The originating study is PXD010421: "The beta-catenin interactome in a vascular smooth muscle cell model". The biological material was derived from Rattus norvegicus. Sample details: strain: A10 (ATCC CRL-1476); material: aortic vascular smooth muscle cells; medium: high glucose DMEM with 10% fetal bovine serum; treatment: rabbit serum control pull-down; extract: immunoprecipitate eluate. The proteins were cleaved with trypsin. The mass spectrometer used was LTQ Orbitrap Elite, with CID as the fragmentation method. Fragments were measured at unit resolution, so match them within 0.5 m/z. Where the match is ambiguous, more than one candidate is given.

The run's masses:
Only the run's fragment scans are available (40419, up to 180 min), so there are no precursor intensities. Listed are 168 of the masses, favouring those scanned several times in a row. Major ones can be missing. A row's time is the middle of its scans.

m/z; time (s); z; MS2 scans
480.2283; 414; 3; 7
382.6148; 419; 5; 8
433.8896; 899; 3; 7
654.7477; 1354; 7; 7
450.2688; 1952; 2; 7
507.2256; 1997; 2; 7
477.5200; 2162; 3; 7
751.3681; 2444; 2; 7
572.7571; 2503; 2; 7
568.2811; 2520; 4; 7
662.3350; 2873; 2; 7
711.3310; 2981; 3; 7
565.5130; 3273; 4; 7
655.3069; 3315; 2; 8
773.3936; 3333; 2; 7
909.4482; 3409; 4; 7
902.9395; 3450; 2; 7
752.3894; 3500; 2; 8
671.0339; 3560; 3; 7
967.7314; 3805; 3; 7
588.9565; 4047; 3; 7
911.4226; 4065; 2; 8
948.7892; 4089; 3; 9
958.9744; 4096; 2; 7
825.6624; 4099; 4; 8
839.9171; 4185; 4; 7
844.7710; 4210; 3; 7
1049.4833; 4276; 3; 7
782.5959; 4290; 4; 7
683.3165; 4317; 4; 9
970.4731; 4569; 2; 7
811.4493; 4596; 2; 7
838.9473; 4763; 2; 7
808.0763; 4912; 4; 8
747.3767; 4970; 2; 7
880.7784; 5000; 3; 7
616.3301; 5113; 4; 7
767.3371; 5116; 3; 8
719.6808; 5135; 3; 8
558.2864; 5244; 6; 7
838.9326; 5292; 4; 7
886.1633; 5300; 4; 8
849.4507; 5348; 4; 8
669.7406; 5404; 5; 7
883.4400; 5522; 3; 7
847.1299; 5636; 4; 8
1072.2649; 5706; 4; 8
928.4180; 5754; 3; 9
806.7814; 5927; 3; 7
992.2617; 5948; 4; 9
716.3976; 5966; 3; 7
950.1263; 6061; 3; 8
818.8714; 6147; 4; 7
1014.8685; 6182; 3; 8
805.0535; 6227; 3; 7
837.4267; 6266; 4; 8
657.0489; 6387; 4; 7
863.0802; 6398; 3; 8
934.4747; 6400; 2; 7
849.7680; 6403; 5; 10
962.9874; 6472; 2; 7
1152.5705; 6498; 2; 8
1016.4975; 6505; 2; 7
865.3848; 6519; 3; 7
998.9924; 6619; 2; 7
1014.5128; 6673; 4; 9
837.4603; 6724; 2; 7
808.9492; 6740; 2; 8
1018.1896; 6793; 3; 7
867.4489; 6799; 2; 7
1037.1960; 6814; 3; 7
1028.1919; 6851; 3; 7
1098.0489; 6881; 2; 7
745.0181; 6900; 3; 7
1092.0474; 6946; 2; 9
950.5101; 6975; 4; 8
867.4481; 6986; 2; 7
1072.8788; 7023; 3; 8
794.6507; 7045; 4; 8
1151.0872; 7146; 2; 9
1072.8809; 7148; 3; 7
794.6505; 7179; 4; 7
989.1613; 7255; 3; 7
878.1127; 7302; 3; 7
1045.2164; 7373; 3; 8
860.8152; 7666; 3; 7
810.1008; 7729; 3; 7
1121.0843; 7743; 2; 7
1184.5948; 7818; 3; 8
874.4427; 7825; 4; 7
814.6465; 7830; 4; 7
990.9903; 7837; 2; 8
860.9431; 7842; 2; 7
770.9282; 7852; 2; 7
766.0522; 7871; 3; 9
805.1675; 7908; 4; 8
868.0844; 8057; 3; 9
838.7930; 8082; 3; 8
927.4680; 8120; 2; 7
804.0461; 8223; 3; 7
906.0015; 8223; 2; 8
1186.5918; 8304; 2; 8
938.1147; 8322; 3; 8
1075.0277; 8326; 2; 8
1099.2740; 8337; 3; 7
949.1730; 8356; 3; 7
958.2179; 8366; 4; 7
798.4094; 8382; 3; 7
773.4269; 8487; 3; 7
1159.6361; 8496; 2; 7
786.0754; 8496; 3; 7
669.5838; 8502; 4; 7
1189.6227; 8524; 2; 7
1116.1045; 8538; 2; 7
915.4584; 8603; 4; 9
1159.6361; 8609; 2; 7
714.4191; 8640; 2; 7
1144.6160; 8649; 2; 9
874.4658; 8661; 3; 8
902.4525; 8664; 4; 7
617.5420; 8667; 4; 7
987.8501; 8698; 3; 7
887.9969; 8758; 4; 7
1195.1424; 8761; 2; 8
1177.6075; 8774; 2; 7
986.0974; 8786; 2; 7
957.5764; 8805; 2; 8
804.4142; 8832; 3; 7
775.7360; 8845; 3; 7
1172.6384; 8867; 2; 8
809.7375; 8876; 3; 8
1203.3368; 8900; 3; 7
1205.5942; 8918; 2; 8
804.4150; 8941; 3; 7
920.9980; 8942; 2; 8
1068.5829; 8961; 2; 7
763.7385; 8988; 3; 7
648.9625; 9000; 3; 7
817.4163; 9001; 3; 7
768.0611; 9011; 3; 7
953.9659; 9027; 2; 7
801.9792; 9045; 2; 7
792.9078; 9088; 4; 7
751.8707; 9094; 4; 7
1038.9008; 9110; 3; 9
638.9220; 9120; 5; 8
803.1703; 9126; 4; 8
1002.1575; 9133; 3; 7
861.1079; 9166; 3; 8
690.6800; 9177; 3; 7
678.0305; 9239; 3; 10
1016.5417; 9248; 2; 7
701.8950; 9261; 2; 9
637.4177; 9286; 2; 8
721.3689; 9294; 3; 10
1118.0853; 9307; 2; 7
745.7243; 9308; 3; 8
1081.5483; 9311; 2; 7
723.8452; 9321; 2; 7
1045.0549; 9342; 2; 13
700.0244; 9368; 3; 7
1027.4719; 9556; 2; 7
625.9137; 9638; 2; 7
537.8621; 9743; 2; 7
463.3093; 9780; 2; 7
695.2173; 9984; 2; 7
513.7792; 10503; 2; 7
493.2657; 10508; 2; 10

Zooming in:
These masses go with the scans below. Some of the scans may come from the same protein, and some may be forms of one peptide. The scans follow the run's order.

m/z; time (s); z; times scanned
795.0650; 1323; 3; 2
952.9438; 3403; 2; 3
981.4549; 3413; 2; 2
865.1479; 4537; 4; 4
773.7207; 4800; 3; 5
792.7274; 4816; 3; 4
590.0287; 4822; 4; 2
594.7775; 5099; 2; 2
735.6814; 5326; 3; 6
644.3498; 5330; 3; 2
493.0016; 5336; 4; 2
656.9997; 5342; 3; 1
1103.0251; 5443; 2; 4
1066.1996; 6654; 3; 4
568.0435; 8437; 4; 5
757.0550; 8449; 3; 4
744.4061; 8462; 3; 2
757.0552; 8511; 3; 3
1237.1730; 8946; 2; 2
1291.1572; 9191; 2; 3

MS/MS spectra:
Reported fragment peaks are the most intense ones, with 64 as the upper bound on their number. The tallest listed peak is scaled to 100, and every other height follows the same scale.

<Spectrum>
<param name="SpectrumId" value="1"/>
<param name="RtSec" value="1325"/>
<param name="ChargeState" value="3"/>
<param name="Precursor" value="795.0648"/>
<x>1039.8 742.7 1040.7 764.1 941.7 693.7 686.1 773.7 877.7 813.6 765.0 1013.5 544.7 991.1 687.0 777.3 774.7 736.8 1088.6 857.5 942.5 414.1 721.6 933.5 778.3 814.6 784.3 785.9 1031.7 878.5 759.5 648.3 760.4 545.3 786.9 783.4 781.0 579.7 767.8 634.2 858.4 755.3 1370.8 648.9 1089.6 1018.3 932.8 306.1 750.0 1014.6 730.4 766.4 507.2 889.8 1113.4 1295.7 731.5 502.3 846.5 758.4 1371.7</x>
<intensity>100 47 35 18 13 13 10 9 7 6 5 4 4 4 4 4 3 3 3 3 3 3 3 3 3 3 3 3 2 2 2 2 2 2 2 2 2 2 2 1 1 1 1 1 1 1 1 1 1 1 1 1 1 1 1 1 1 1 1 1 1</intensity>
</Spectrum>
Match: SAM[+15.9949]PVQQVRPGQPQEQSAVSSR
Posterior probability: 99%
Peaks accounted for: 544.7 is y10++, 648.3 is b12++, 686.1 is y13++, 693.7 is y19+++, 742.7 is y20+++, 764.1 is y14++, 813.6 is y15++, 857.5 is b8, 858.4 is b8 iso1, 877.7 is y16++, 941.7 is y17++, 991.1 is y18++, 1013.5 is b9, 1014.6 is b9 iso1, 1039.8 is y19++, 1088.6 is y10, 1089.6 is y10 iso1

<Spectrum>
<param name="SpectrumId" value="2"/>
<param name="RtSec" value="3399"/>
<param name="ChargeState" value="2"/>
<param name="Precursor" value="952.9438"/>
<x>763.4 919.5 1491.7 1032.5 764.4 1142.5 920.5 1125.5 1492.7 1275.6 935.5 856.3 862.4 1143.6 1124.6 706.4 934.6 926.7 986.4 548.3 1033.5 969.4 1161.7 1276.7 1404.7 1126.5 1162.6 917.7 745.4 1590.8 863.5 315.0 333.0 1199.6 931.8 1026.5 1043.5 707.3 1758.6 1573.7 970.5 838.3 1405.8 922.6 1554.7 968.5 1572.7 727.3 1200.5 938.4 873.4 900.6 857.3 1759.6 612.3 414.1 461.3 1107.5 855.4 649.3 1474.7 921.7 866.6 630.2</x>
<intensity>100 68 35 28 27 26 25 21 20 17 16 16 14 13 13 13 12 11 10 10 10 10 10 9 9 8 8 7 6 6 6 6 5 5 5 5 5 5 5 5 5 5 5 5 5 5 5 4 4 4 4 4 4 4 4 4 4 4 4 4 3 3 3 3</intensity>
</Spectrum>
Match: GPC[+57.0215]VSENELGVGGTSQWK
Posterior probability: 99%
Peaks accounted for: 315.0 is b3, 414.1 is b4, 461.3 is y3, 548.3 is y4, 612.3 is b6-H2O, 630.2 is b6, 649.3 is y5, 706.4 is y6, 707.3 is y6 iso1, 727.3 is b7-NH3, 745.4 is y7-H2O, 763.4 is y7, 764.4 is y7 iso1, 855.4 is b8-H2O, 856.3 is b8-NH3, 857.3 is b8-NH3 iso1, 862.4 is y8, 863.5 is y8 iso1, 873.4 is b8, 919.5 is y9, 920.5 is y9 iso1, 968.5 is b9-H2O, 969.4 is b9-NH3, 970.5 is b9-NH3 iso1, 986.4 is b9, 1026.5 is b10-NH3, 1032.5 is y10, 1033.5 is y10 iso1, 1043.5 is b10, 1124.6 is b11-H2O, 1125.5 is b11-NH3, 1126.5 is b11-NH3 iso1, 1142.5 is b11, 1161.7 is y11, 1162.6 is y11 iso1, 1199.6 is b12, 1200.5 is b12 iso1, 1275.6 is y12, 1276.7 is y12 iso1, 1404.7 is y13, 1405.8 is y13 iso1, 1474.7 is y14-NH3, 1491.7 is y14, 1492.7 is y14 iso1, 1554.7 is b16-H2O, 1572.7 is b16, 1573.7 is y15-NH3, 1590.8 is y15

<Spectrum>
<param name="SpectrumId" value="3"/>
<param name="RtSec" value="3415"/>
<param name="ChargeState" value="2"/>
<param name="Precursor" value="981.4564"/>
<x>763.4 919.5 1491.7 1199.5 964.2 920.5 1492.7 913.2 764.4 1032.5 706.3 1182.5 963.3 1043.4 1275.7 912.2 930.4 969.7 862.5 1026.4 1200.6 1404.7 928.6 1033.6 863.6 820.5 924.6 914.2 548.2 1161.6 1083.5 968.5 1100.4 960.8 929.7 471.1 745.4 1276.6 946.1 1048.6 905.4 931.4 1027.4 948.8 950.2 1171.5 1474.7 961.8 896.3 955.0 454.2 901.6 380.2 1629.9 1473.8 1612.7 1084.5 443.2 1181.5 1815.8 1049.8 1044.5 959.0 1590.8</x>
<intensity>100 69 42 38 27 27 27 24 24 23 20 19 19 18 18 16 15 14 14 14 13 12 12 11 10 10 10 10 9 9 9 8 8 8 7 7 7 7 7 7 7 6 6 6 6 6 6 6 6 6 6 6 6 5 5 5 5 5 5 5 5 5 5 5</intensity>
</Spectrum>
Against scan 2, the neutral mass is about 57.03 Da heavier. Recurring here: scan 2's y8, y9, y10, y11, y12, y13, y14 and y15. Moved by the same mass: scan 2's b4 to 471.1, b8 to 930.4, b9 to 1043.4, b10 to 1100.4, b11 to 1199.5.
Match: [+57.0215]-GPC[+57.0215]VSENELGVGGTSQWK
Posterior probability: 80%
Peaks accounted for: 454.2 is b4-NH3, 471.1 is b4, 548.2 is y4, 706.3 is y6, 745.4 is y7-H2O, 763.4 is y7, 764.4 is y7 iso1, 862.5 is y8, 912.2 is b8-H2O, 913.2 is b8-NH3, 914.2 is b8-NH3 iso1, 919.5 is y9, 920.5 is y9 iso1, 924.6 is y17++, 930.4 is b8, 931.4 is b8 iso1, 1026.4 is b9-NH3, 1027.4 is b9-NH3 iso1, 1032.5 is y10, 1033.6 is y10 iso1, 1043.4 is b9, 1044.5 is b9 iso1, 1083.5 is b10-NH3, 1084.5 is b10-NH3 iso1, 1100.4 is b10, 1161.6 is y11, 1171.5 is a11, 1181.5 is b11-H2O, 1182.5 is b11-NH3, 1199.5 is b11, 1200.6 is b11 iso1, 1275.7 is y12, 1276.6 is y12 iso1, 1404.7 is y13, 1473.8 is y14-H2O, 1474.7 is y14-NH3, 1491.7 is y14, 1492.7 is y14 iso1, 1590.8 is y15, 1612.7 is b16-NH3, 1629.9 is b16, 1815.8 is b17

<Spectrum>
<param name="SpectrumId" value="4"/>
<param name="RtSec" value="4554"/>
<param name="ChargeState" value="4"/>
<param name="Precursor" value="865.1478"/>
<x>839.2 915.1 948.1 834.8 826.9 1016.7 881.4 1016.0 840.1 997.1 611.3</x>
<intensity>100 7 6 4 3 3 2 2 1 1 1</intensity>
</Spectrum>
Match: unknown

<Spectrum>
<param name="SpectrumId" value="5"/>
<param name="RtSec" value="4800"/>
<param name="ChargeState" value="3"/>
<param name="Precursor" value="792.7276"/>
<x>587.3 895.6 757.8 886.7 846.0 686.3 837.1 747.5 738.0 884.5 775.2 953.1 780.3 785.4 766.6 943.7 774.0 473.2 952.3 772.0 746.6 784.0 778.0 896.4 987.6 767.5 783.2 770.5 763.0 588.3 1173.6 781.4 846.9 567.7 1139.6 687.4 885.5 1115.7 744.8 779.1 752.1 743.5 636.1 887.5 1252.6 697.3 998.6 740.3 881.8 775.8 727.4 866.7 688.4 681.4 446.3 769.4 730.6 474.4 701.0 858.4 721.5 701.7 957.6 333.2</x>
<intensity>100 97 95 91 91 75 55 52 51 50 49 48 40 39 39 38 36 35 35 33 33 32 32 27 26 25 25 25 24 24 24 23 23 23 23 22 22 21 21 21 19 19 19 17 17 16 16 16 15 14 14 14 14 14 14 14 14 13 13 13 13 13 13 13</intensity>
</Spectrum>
Match: [+57.0215]-GHFEAFGTLTDC[+57.0215]VVVVNPQTK
Posterior probability: 45%
Other possibilities: GH[+57.0215]FEAFGTLTDC[+57.0215]VVVVNPQTK, 15%; GHFE[+57.0215]AFGTLTDC[+57.0215]VVVVNPQTK, 5%; GHFEAFGTLTD[+57.0215]C[+57.0215]VVVVNPQTK, 5%
Peaks accounted for, taking the likeliest candidate: 473.2 is y4, 474.4 is y4 iso1, 587.3 is y5, 588.3 is y5 iso1, 686.3 is y6, 687.4 is y6 iso1, 697.3 is b12++, 746.6 is b13++, 785.4 is y7, 846.0 is b15++, 884.5 is y8, 885.5 is y8 iso1, 895.6 is b16++, 952.3 is b17++, 1115.7 is b20++

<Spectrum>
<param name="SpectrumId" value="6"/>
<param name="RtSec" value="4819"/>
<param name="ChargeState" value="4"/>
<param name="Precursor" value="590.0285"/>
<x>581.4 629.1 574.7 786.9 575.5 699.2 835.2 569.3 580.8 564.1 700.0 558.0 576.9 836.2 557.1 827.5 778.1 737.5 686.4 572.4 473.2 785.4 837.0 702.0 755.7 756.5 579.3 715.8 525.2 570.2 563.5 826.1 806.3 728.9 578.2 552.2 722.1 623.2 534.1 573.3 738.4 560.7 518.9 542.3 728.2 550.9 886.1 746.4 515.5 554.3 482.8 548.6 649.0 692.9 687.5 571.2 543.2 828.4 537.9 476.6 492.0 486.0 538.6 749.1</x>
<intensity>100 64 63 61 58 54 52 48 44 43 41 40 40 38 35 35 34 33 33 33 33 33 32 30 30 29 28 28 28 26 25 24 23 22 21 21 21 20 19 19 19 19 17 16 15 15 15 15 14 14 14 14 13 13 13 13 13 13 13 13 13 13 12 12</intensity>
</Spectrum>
Match: GHFEAFGTLTDC[+57.0215]VVVVNPQTK plus a calcium ion in place of two protons (+37.947 Da), site not determined
Posterior probability: 90%
Peaks accounted for: 473.2 is y4, 542.3 is b5, 572.4 is y10++, 649.0 is y11++, 686.4 is y6, 687.5 is y6 iso1, 737.5 is b13++, 746.4 is b7, 785.4 is y7, 786.9 is b14++, 806.3 is y14++, 835.2 is y15++, 886.1 is b16++

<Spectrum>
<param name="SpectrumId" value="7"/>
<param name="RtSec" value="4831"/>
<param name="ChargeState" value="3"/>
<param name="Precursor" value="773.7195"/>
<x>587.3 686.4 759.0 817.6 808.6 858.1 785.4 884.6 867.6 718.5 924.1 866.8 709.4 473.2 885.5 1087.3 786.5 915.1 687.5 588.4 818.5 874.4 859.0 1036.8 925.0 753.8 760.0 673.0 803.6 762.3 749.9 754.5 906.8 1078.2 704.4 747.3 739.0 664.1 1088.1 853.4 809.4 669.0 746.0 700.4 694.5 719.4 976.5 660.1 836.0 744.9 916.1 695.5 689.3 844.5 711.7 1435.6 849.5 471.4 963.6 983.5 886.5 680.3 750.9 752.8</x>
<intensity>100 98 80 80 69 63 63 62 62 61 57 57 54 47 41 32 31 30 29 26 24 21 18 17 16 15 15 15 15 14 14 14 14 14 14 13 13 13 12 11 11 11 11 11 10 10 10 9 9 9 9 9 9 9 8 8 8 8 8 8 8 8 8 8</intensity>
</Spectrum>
Against scan 6, this peptide measures about 37.95 Da lighter. The peaks in common include that scan's y4, y6 and y7. Moved by the same mass, divided by the ion's charge: that scan's b13++ to 718.5, b16++ to 866.8.
Match: GHFEAFGTLTDC[+57.0215]VVVVNPQTK
Posterior probability: 99%
Peaks accounted for: 473.2 is y4, 587.3 is y5, 588.4 is y5 iso1, 669.0 is b12++, 680.3 is y12++, 686.4 is y6, 687.5 is y6 iso1, 689.3 is b6, 709.4 is b13-H2O++, 718.5 is b13++, 759.0 is b14-H2O++, 785.4 is y7, 786.5 is y7 iso1, 808.6 is b15-H2O++, 817.6 is b15++, 858.1 is b16-H2O++, 866.8 is b16++, 884.6 is y8, 885.5 is y8 iso1, 915.1 is b17-H2O++, 924.1 is b17++, 963.6 is b18-H2O++, 983.5 is y9, 1036.8 is b19++, 1078.2 is b20-H2O++, 1087.3 is b20++, 1435.6 is b13

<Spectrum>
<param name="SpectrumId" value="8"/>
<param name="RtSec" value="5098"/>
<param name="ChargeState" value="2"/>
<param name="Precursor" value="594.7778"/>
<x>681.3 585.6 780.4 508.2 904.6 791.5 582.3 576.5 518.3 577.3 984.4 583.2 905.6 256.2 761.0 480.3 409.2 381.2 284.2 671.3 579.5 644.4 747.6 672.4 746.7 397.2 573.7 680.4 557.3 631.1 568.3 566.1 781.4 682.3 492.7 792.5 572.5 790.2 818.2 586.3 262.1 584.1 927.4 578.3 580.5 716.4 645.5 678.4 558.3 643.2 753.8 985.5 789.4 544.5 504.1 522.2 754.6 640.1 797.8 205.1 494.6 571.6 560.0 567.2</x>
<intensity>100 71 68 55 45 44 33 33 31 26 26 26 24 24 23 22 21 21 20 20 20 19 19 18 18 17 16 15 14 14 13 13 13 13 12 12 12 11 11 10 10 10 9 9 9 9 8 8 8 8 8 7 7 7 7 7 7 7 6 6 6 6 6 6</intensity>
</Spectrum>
Match: GFGFVYFQSH
Posterior probability: 99%
Peaks accounted for: 205.1 is b2, 262.1 is b3, 381.2 is a4, 409.2 is b4, 480.3 is a5, 492.7 is y8++, 508.2 is b5, 518.3 is y4, 585.6 is parent-H2O++, 643.2 is a6, 671.3 is b6, 681.3 is y5, 682.3 is y5 iso1, 780.4 is y6, 781.4 is y6 iso1, 927.4 is y7, 984.4 is y8, 985.5 is y8 iso1

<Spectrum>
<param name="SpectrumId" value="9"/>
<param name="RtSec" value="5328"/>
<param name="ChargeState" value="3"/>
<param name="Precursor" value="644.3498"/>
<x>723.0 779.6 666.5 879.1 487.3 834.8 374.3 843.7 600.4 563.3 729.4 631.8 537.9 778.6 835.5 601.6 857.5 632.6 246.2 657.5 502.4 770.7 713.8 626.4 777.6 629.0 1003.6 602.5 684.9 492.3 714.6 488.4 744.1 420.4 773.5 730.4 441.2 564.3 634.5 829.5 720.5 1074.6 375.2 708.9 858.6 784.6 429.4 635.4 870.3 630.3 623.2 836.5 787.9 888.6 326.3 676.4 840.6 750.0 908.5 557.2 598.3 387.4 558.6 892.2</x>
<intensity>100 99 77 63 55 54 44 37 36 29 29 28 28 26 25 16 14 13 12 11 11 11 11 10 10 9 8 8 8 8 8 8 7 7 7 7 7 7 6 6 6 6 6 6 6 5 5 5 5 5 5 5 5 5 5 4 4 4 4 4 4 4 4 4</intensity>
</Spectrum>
Match: HLLQAPLDDAQEILQAR
Posterior probability: 99%
Peaks accounted for: 246.2 is y2, 374.3 is y3, 375.2 is y3 iso1, 387.4 is b7++, 429.4 is y7++, 487.3 is y4, 488.4 is y4 iso1, 492.3 is b4, 502.4 is b9++, 537.9 is b10++, 563.3 is b5, 564.3 is b5 iso1, 600.4 is y5, 601.6 is b11++, 657.5 is b12-H2O++, 666.5 is b12++, 684.9 is y12++, 713.8 is b13-H2O++, 720.5 is y13++, 723.0 is b13++, 729.4 is y6, 730.4 is y6 iso1, 770.7 is b14-H2O++, 773.5 is b7, 779.6 is b14++, 784.6 is y14++, 843.7 is b15++, 857.5 is y7, 858.6 is y7 iso1, 879.1 is b16++, 1003.6 is b9, 1074.6 is b10

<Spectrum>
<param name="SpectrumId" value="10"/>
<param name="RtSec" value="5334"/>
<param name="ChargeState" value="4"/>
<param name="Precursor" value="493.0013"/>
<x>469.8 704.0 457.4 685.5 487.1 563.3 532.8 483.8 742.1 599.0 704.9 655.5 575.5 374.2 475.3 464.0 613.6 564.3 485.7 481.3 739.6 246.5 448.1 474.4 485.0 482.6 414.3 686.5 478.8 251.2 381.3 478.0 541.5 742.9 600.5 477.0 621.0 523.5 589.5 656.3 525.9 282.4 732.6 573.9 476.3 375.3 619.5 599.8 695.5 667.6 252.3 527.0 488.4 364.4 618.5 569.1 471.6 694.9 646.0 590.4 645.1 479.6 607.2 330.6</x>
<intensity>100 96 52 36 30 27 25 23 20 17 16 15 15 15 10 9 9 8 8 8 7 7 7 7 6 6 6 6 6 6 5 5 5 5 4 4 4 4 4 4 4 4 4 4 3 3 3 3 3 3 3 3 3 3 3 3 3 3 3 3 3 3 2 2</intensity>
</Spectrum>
Relative to scan 9, this peptide measures about 37.95 Da heavier. Recurring here: that scan's b5, y3, y4 and y5. Moved by the same mass, divided by the ion's charge: that scan's b12++ to 685.5, b13++ to 742.1, y12++ to 704.0.
Match: HLLQAPLDDAQEILQAR + a calcium ion in place of two protons (+37.947 Da) (site open)
Posterior probability: 90%
Peaks accounted for: 251.2 is b2, 374.2 is y3, 375.3 is y3 iso1, 483.8 is y8++, 487.1 is y4, 563.3 is b5, 564.3 is b5 iso1, 599.0 is y10++, 600.5 is y5, 655.5 is y11++, 685.5 is b12++, 704.0 is y12++, 742.1 is b13++

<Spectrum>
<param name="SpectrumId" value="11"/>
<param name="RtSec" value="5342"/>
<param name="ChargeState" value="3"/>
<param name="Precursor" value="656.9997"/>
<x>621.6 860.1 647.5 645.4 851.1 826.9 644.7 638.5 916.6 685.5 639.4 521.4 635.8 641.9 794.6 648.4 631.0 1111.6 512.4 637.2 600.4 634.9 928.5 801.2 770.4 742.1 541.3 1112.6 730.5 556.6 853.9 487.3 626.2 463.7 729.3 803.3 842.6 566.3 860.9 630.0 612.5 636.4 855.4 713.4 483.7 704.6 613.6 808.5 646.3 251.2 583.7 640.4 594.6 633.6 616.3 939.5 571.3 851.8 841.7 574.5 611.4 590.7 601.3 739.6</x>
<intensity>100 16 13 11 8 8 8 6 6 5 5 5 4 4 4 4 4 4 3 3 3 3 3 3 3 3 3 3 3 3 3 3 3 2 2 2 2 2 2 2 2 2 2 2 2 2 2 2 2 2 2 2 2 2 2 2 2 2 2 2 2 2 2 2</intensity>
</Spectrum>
Match: no reliable match

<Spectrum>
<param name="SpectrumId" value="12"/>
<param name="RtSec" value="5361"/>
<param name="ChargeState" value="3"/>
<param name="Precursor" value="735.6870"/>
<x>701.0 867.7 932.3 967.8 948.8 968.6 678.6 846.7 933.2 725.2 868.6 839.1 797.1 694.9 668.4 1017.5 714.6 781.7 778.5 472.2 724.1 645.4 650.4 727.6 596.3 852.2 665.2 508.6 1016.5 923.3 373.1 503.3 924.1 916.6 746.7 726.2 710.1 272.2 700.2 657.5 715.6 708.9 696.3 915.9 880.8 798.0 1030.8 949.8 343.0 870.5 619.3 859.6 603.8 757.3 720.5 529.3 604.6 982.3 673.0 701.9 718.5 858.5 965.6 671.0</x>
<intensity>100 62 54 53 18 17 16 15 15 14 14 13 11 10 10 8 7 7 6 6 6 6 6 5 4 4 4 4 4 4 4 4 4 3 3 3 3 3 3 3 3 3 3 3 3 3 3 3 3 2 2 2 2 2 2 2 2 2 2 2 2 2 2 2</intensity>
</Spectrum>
Match: GDVAEGDLIEH[+57.0215]FSQFGAVEK
Posterior probability: 70%
Peaks accounted for: 272.2 is b3, 472.2 is b5, 503.3 is y5, 529.3 is b6, 603.8 is y10++, 650.4 is y6, 668.4 is y11++, 678.6 is y18+++, 714.6 is b13++, 725.2 is y12++, 757.3 is b8, 781.7 is y13++, 839.1 is y14++, 867.7 is y15++, 870.5 is b9, 932.3 is y16++, 967.8 is y17++

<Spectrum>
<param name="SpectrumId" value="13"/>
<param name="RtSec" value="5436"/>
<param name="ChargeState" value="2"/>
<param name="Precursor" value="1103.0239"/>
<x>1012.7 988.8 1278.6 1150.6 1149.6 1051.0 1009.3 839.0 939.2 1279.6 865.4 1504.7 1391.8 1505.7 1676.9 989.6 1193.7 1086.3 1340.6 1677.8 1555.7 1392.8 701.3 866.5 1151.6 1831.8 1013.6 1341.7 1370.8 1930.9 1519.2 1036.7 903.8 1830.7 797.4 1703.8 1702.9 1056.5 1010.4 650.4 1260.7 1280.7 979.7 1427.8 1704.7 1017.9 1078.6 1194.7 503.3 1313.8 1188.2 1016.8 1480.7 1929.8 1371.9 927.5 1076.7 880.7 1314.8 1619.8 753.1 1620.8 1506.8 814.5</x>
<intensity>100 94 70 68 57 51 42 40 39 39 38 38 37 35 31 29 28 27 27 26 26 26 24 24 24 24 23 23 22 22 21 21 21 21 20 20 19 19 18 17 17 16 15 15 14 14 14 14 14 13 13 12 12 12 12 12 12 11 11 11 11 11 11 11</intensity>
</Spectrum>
Match: [+57.0215]-GDVAEGDLIEHFSQFGAVEK
Posterior probability: 35%
Other possibilities: GD[+57.0215]VAEGDLIEHFSQFGAVEK, 30%
Peaks accounted for, taking the likeliest candidate: 503.3 is y5, 650.4 is y6, 701.3 is b7, 753.1 is y13++, 814.5 is b8, 839.0 is y15++, 865.4 is y8, 866.5 is y8 iso1, 927.5 is b9, 939.2 is y17++, 979.7 is y18-H2O++, 988.8 is y18++, 1012.7 is y9, 1013.6 is y9 iso1, 1056.5 is b10, 1149.6 is y10, 1193.7 is b11, 1194.7 is b11 iso1, 1260.7 is y11-H2O, 1278.6 is y11, 1279.6 is y11 iso1, 1340.6 is b12, 1341.7 is b12 iso1, 1391.8 is y12, 1392.8 is y12 iso1, 1427.8 is b13, 1504.7 is y13, 1505.7 is y13 iso1, 1555.7 is b14, 1619.8 is y14, 1620.8 is y14 iso1, 1676.9 is y15, 1677.8 is y15 iso1, 1702.9 is b15, 1703.8 is b15 iso1, 1830.7 is b17, 1831.8 is b17 iso1, 1929.8 is b18

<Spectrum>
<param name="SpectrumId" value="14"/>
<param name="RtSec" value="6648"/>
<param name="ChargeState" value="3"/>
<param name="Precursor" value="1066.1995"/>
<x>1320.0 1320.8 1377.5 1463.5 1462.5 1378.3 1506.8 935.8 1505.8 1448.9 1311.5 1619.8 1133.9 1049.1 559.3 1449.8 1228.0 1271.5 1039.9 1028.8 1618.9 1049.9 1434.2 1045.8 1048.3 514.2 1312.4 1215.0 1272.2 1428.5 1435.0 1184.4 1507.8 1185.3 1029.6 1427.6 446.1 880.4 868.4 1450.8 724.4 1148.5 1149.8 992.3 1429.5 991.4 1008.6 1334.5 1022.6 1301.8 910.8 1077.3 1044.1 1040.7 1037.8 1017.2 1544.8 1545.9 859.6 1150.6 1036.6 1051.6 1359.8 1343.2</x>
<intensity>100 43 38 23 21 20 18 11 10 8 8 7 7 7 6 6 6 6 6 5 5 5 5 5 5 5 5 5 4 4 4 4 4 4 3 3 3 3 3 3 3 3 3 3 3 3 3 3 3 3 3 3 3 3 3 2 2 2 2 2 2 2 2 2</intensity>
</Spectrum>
Match: IC[+57.0215]GLDPSSTLGIYFEVVNQH[+57.0215]NAPIPQGGR
Posterior probability: 25%
Other possibilities: IC[+57.0215]GLDPSSTLGIYFE[+57.0215]VVNQHNAPIPQGGR, 10%
Peaks accounted for, taking the likeliest candidate: 514.2 is y5, 559.3 is b5, 724.4 is y7, 1077.3 is y19++, 1320.0 is y24++, 1377.5 is y25++, 1462.5 is y27++, 1506.8 is b14-H2O, 1507.8 is b14-H2O iso1

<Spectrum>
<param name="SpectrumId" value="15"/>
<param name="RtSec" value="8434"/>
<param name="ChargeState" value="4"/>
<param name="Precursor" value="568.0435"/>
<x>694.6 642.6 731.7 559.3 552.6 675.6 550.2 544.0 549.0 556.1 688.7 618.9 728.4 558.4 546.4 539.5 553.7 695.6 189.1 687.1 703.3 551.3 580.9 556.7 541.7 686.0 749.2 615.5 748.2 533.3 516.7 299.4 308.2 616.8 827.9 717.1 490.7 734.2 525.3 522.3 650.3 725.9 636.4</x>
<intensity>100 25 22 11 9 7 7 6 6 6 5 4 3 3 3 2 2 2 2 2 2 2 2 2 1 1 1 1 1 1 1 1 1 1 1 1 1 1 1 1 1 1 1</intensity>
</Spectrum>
Match: no reliable match

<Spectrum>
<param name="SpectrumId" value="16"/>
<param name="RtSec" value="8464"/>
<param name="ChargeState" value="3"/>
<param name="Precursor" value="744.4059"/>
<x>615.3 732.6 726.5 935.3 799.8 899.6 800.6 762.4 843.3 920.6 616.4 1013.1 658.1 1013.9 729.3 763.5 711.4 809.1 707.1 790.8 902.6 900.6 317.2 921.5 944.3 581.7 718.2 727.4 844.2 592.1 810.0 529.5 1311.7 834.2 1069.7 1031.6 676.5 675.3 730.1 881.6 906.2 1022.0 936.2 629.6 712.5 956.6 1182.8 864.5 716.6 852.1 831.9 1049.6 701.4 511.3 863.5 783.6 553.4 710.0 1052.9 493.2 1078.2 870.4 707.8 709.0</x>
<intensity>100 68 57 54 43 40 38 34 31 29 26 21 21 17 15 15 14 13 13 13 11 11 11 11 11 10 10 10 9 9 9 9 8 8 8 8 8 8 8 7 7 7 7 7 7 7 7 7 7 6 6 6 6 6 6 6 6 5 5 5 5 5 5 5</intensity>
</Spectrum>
Match: STGVALSIAVGLLEGTFPNTGAR
Posterior probability: 99%
Peaks accounted for: 317.2 is a4, 511.3 is b6-H2O, 529.5 is b6, 581.7 is y11++, 592.1 is b13++, 615.3 is y6, 658.1 is y13-H2O++, 711.4 is b8-H2O, 712.5 is b8-H2O iso1, 716.6 is y14++, 726.5 is b16-H2O++, 729.3 is b8, 762.4 is y7, 763.5 is y7 iso1, 843.3 is y17-H2O++, 852.1 is y17++, 863.5 is y8, 881.6 is b10-H2O, 899.6 is b10, 900.6 is b10 iso1, 902.6 is y9-H2O, 920.6 is y9, 921.5 is y9 iso1, 935.3 is y19-H2O++, 944.3 is y19++, 956.6 is b11, 1013.1 is y21-H2O++, 1022.0 is y21++, 1031.6 is y10-H2O, 1049.6 is y10, 1069.7 is b12, 1182.8 is b13, 1311.7 is b14

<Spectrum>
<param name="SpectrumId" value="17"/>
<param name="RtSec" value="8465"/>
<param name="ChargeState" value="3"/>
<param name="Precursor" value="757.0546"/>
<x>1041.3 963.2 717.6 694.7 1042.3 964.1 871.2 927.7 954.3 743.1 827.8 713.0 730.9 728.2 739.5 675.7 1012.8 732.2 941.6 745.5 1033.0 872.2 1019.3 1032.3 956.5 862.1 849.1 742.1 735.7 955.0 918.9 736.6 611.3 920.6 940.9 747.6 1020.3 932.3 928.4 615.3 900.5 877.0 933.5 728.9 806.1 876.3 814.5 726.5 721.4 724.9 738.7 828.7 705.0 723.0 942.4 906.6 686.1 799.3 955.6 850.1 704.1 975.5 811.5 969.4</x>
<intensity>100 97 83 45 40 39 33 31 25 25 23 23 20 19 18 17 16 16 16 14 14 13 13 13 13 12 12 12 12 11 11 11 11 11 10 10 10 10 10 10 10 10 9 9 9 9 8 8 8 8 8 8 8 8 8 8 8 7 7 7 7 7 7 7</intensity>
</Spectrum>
Compared with scan 16, this peptide measures about 37.95 Da heavier. Shared peaks include that scan's b11, y6 and y9. Shifted by that mass, divided by the ion's charge: scan 16's y17++ to 871.2, y19++ to 963.2, y21++ to 1041.3.
Match: STGVALSIAVGLLEGTFPNTGAR and a calcium ion in place of two protons (+37.947 Da), position not fixed by the fragments
Posterior probability: 90%
Peaks accounted for: 615.3 is y6, 686.1 is y13++, 704.1 is b15++, 871.2 is y17++, 920.6 is y9, 927.7 is y18++, 956.5 is b11, 963.2 is y19++, 1012.8 is y20++ or b21++, 1041.3 is y21++

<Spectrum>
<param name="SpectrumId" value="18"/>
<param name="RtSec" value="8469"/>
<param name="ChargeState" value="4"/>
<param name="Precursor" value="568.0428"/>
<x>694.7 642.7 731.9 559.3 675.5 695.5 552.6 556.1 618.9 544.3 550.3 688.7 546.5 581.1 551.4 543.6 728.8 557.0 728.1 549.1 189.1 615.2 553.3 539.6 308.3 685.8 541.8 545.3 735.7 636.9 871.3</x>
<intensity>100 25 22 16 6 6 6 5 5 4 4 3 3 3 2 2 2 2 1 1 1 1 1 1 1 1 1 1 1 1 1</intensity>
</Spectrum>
Match: STGVALSIAVGLLEGTFPNTGAR, carrying a calcium ion in place of two protons (+37.947 Da) at an undetermined site
Posterior probability: 40%
Peaks accounted for: 544.3 is y10++, 675.5 is b14++, 694.7 is b15-H2O++

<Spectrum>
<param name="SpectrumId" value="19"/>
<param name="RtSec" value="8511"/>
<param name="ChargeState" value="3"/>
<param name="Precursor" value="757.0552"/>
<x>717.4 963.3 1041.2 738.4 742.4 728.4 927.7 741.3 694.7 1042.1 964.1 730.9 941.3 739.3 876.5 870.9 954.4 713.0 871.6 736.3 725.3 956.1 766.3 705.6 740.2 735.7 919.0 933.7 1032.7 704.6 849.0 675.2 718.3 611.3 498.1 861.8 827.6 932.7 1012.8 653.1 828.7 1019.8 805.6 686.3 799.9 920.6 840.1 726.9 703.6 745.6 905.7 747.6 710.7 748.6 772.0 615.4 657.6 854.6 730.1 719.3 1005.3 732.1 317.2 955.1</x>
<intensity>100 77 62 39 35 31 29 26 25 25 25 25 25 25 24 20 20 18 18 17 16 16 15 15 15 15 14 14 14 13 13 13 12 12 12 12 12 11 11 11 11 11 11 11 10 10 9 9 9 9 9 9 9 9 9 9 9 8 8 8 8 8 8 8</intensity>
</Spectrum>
Same precursor as scan 17. The peaks in common include scan 17's y6, y9, y17++, y18++, y19++ and y21++.
Match: STGVALSIAVGLLEGTFPNTGAR plus a calcium ion in place of two protons (+37.947 Da), site not determined
Posterior probability: 90%
Peaks accounted for: 317.2 is a4, 615.4 is y6, 657.6 is y12++, 735.7 is y14++, 827.6 is y16++, 870.9 is y17++, 876.5 is b18++, 920.6 is y9, 927.7 is y18++, 933.7 is b19++, 963.3 is y19++, 1012.8 is y20++ or b21++, 1041.2 is y21++

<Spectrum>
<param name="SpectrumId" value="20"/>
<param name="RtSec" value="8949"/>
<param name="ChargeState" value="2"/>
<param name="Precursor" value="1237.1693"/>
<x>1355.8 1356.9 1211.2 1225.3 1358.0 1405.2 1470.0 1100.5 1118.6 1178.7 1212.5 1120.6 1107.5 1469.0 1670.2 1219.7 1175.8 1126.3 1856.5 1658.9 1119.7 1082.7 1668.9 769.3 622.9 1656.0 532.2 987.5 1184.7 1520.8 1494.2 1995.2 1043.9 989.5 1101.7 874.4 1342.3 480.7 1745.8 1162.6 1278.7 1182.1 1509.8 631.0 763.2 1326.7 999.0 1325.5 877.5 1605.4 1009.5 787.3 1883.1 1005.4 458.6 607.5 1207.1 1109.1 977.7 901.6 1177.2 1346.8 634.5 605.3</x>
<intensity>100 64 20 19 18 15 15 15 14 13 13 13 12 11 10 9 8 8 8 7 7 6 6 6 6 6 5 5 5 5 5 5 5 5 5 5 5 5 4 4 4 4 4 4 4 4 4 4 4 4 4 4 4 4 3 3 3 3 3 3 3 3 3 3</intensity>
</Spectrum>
Match: ESLQM[+15.9949]SLSLLPPDALVGLITFGR
Posterior probability: 90%
Peaks accounted for: 605.3 is b5, 787.3 is b7-H2O, 874.4 is b8-H2O, 977.7 is a9, 987.5 is b9-H2O, 1005.4 is b9, 1100.5 is b10-H2O, 1118.6 is b10, 1119.7 is b10 iso1, 1120.6 is y21-H2O++ or y21-NH3++, 1355.8 is y13, 1356.9 is y13 iso1, 1469.0 is y14, 1668.9 is y16

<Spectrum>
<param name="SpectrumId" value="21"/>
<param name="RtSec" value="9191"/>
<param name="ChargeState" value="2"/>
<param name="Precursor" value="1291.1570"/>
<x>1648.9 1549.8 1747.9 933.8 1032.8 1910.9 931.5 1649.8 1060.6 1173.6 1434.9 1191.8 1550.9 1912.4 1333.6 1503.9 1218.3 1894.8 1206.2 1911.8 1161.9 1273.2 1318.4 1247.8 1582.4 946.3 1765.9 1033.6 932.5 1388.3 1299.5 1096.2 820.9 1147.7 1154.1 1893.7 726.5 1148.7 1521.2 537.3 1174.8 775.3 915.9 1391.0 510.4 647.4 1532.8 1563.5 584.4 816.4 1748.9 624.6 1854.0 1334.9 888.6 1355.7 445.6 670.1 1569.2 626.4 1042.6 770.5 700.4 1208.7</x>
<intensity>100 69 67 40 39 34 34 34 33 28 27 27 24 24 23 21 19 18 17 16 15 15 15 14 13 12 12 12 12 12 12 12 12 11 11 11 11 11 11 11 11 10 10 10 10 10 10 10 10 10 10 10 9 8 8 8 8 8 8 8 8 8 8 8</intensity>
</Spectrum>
Match: SPLIFLYVVDTC[+57.0215]LEEDDLQALK
Posterior probability: 99%
Peaks accounted for: 931.5 is y8, 932.5 is y8 iso1, 933.8 is b8, 1032.8 is b9, 1033.6 is b9 iso1, 1042.6 is y9-H2O, 1060.6 is y9, 1147.7 is b10, 1173.6 is y10, 1174.8 is y10 iso1, 1247.8 is y21++, 1333.6 is y11, 1434.9 is y12, 1503.9 is b13-H2O, 1532.8 is y13-NH3, 1549.8 is y13, 1550.9 is y13 iso1, 1648.9 is y14, 1649.8 is y14 iso1, 1747.9 is y15, 1748.9 is y15 iso1, 1910.9 is y16, 1911.8 is y16 iso1

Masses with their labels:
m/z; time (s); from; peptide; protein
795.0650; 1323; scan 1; SAM[+15.9949]PVQQVRPGQPQEQSAVSSR; Sec23b
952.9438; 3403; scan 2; GPC[+57.0215]VSENELGVGGTSQWK; Sec23b
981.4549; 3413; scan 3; [+57.0215]-GPC[+57.0215]VSENELGVGGTSQWK (uncertain); Sec23b, if the peptide is right
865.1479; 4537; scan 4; unknown; -
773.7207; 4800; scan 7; GHFEAFGTLTDC[+57.0215]VVVVNPQTK; Hnrnpa0
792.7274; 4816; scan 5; [+57.0215]-GHFEAFGTLTDC[+57.0215]VVVVNPQTK (only a guess); Hnrnpa0, if the peptide is right
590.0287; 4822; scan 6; GHFEAFGTLTDC[+57.0215]VVVVNPQTK and a calcium ion in place of two protons (+37.947 Da), position not fixed by the fragments; Hnrnpa0
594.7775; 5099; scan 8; GFGFVYFQSH; Hnrnpa0
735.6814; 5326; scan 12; GDVAEGDLIEH[+57.0215]FSQFGAVEK (uncertain); Hnrnpa0, if the peptide is right
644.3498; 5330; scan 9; HLLQAPLDDAQEILQAR; Sec23b
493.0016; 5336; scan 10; HLLQAPLDDAQEILQAR, carrying a calcium ion in place of two protons (+37.947 Da) at an undetermined site; Sec23b
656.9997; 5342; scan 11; unknown; -
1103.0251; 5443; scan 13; [+57.0215]-GDVAEGDLIEHFSQFGAVEK (only a guess); Hnrnpa0, if the peptide is right
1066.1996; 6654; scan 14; IC[+57.0215]GLDPSSTLGIYFEVVNQH[+57.0215]NAPIPQGGR (only a guess); Sec23b, if the peptide is right
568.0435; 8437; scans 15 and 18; STGVALSIAVGLLEGTFPNTGAR with a calcium ion in place of two protons (+37.947 Da) (unlocalised) (only a guess); Sec23b, if the peptide is right
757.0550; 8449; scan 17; STGVALSIAVGLLEGTFPNTGAR, carrying a calcium ion in place of two protons (+37.947 Da) at an undetermined site; Sec23b
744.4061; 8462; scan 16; STGVALSIAVGLLEGTFPNTGAR; Sec23b
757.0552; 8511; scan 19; STGVALSIAVGLLEGTFPNTGAR plus a calcium ion in place of two protons (+37.947 Da), site not determined; Sec23b
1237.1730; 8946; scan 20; ESLQM[+15.9949]SLSLLPPDALVGLITFGR; Sec23b
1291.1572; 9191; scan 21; SPLIFLYVVDTC[+57.0215]LEEDDLQALK; Sec23b

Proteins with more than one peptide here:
- Scans 1, 2, 9, 10, 16, 17, 19, 20 and 21: 6 peptides of Protein transport protein SEC23 (Sec23b, A0A8I5ZKS5). These scans cover residues 127-171, 209-230, 265-287, 432-449 and 685-701 of its 767 residues. Scans 3, 14 and 18 may belong here too.
- Scans 6, 7 and 8: 2 peptides of Heterogeneous nuclear ribonucleoprotein A0 (Hnrnpa0, A0ABK0LU98). These scans cover residues 25-45 and 140-149 of its 307 residues. Scans 5, 12 and 13 may belong here too.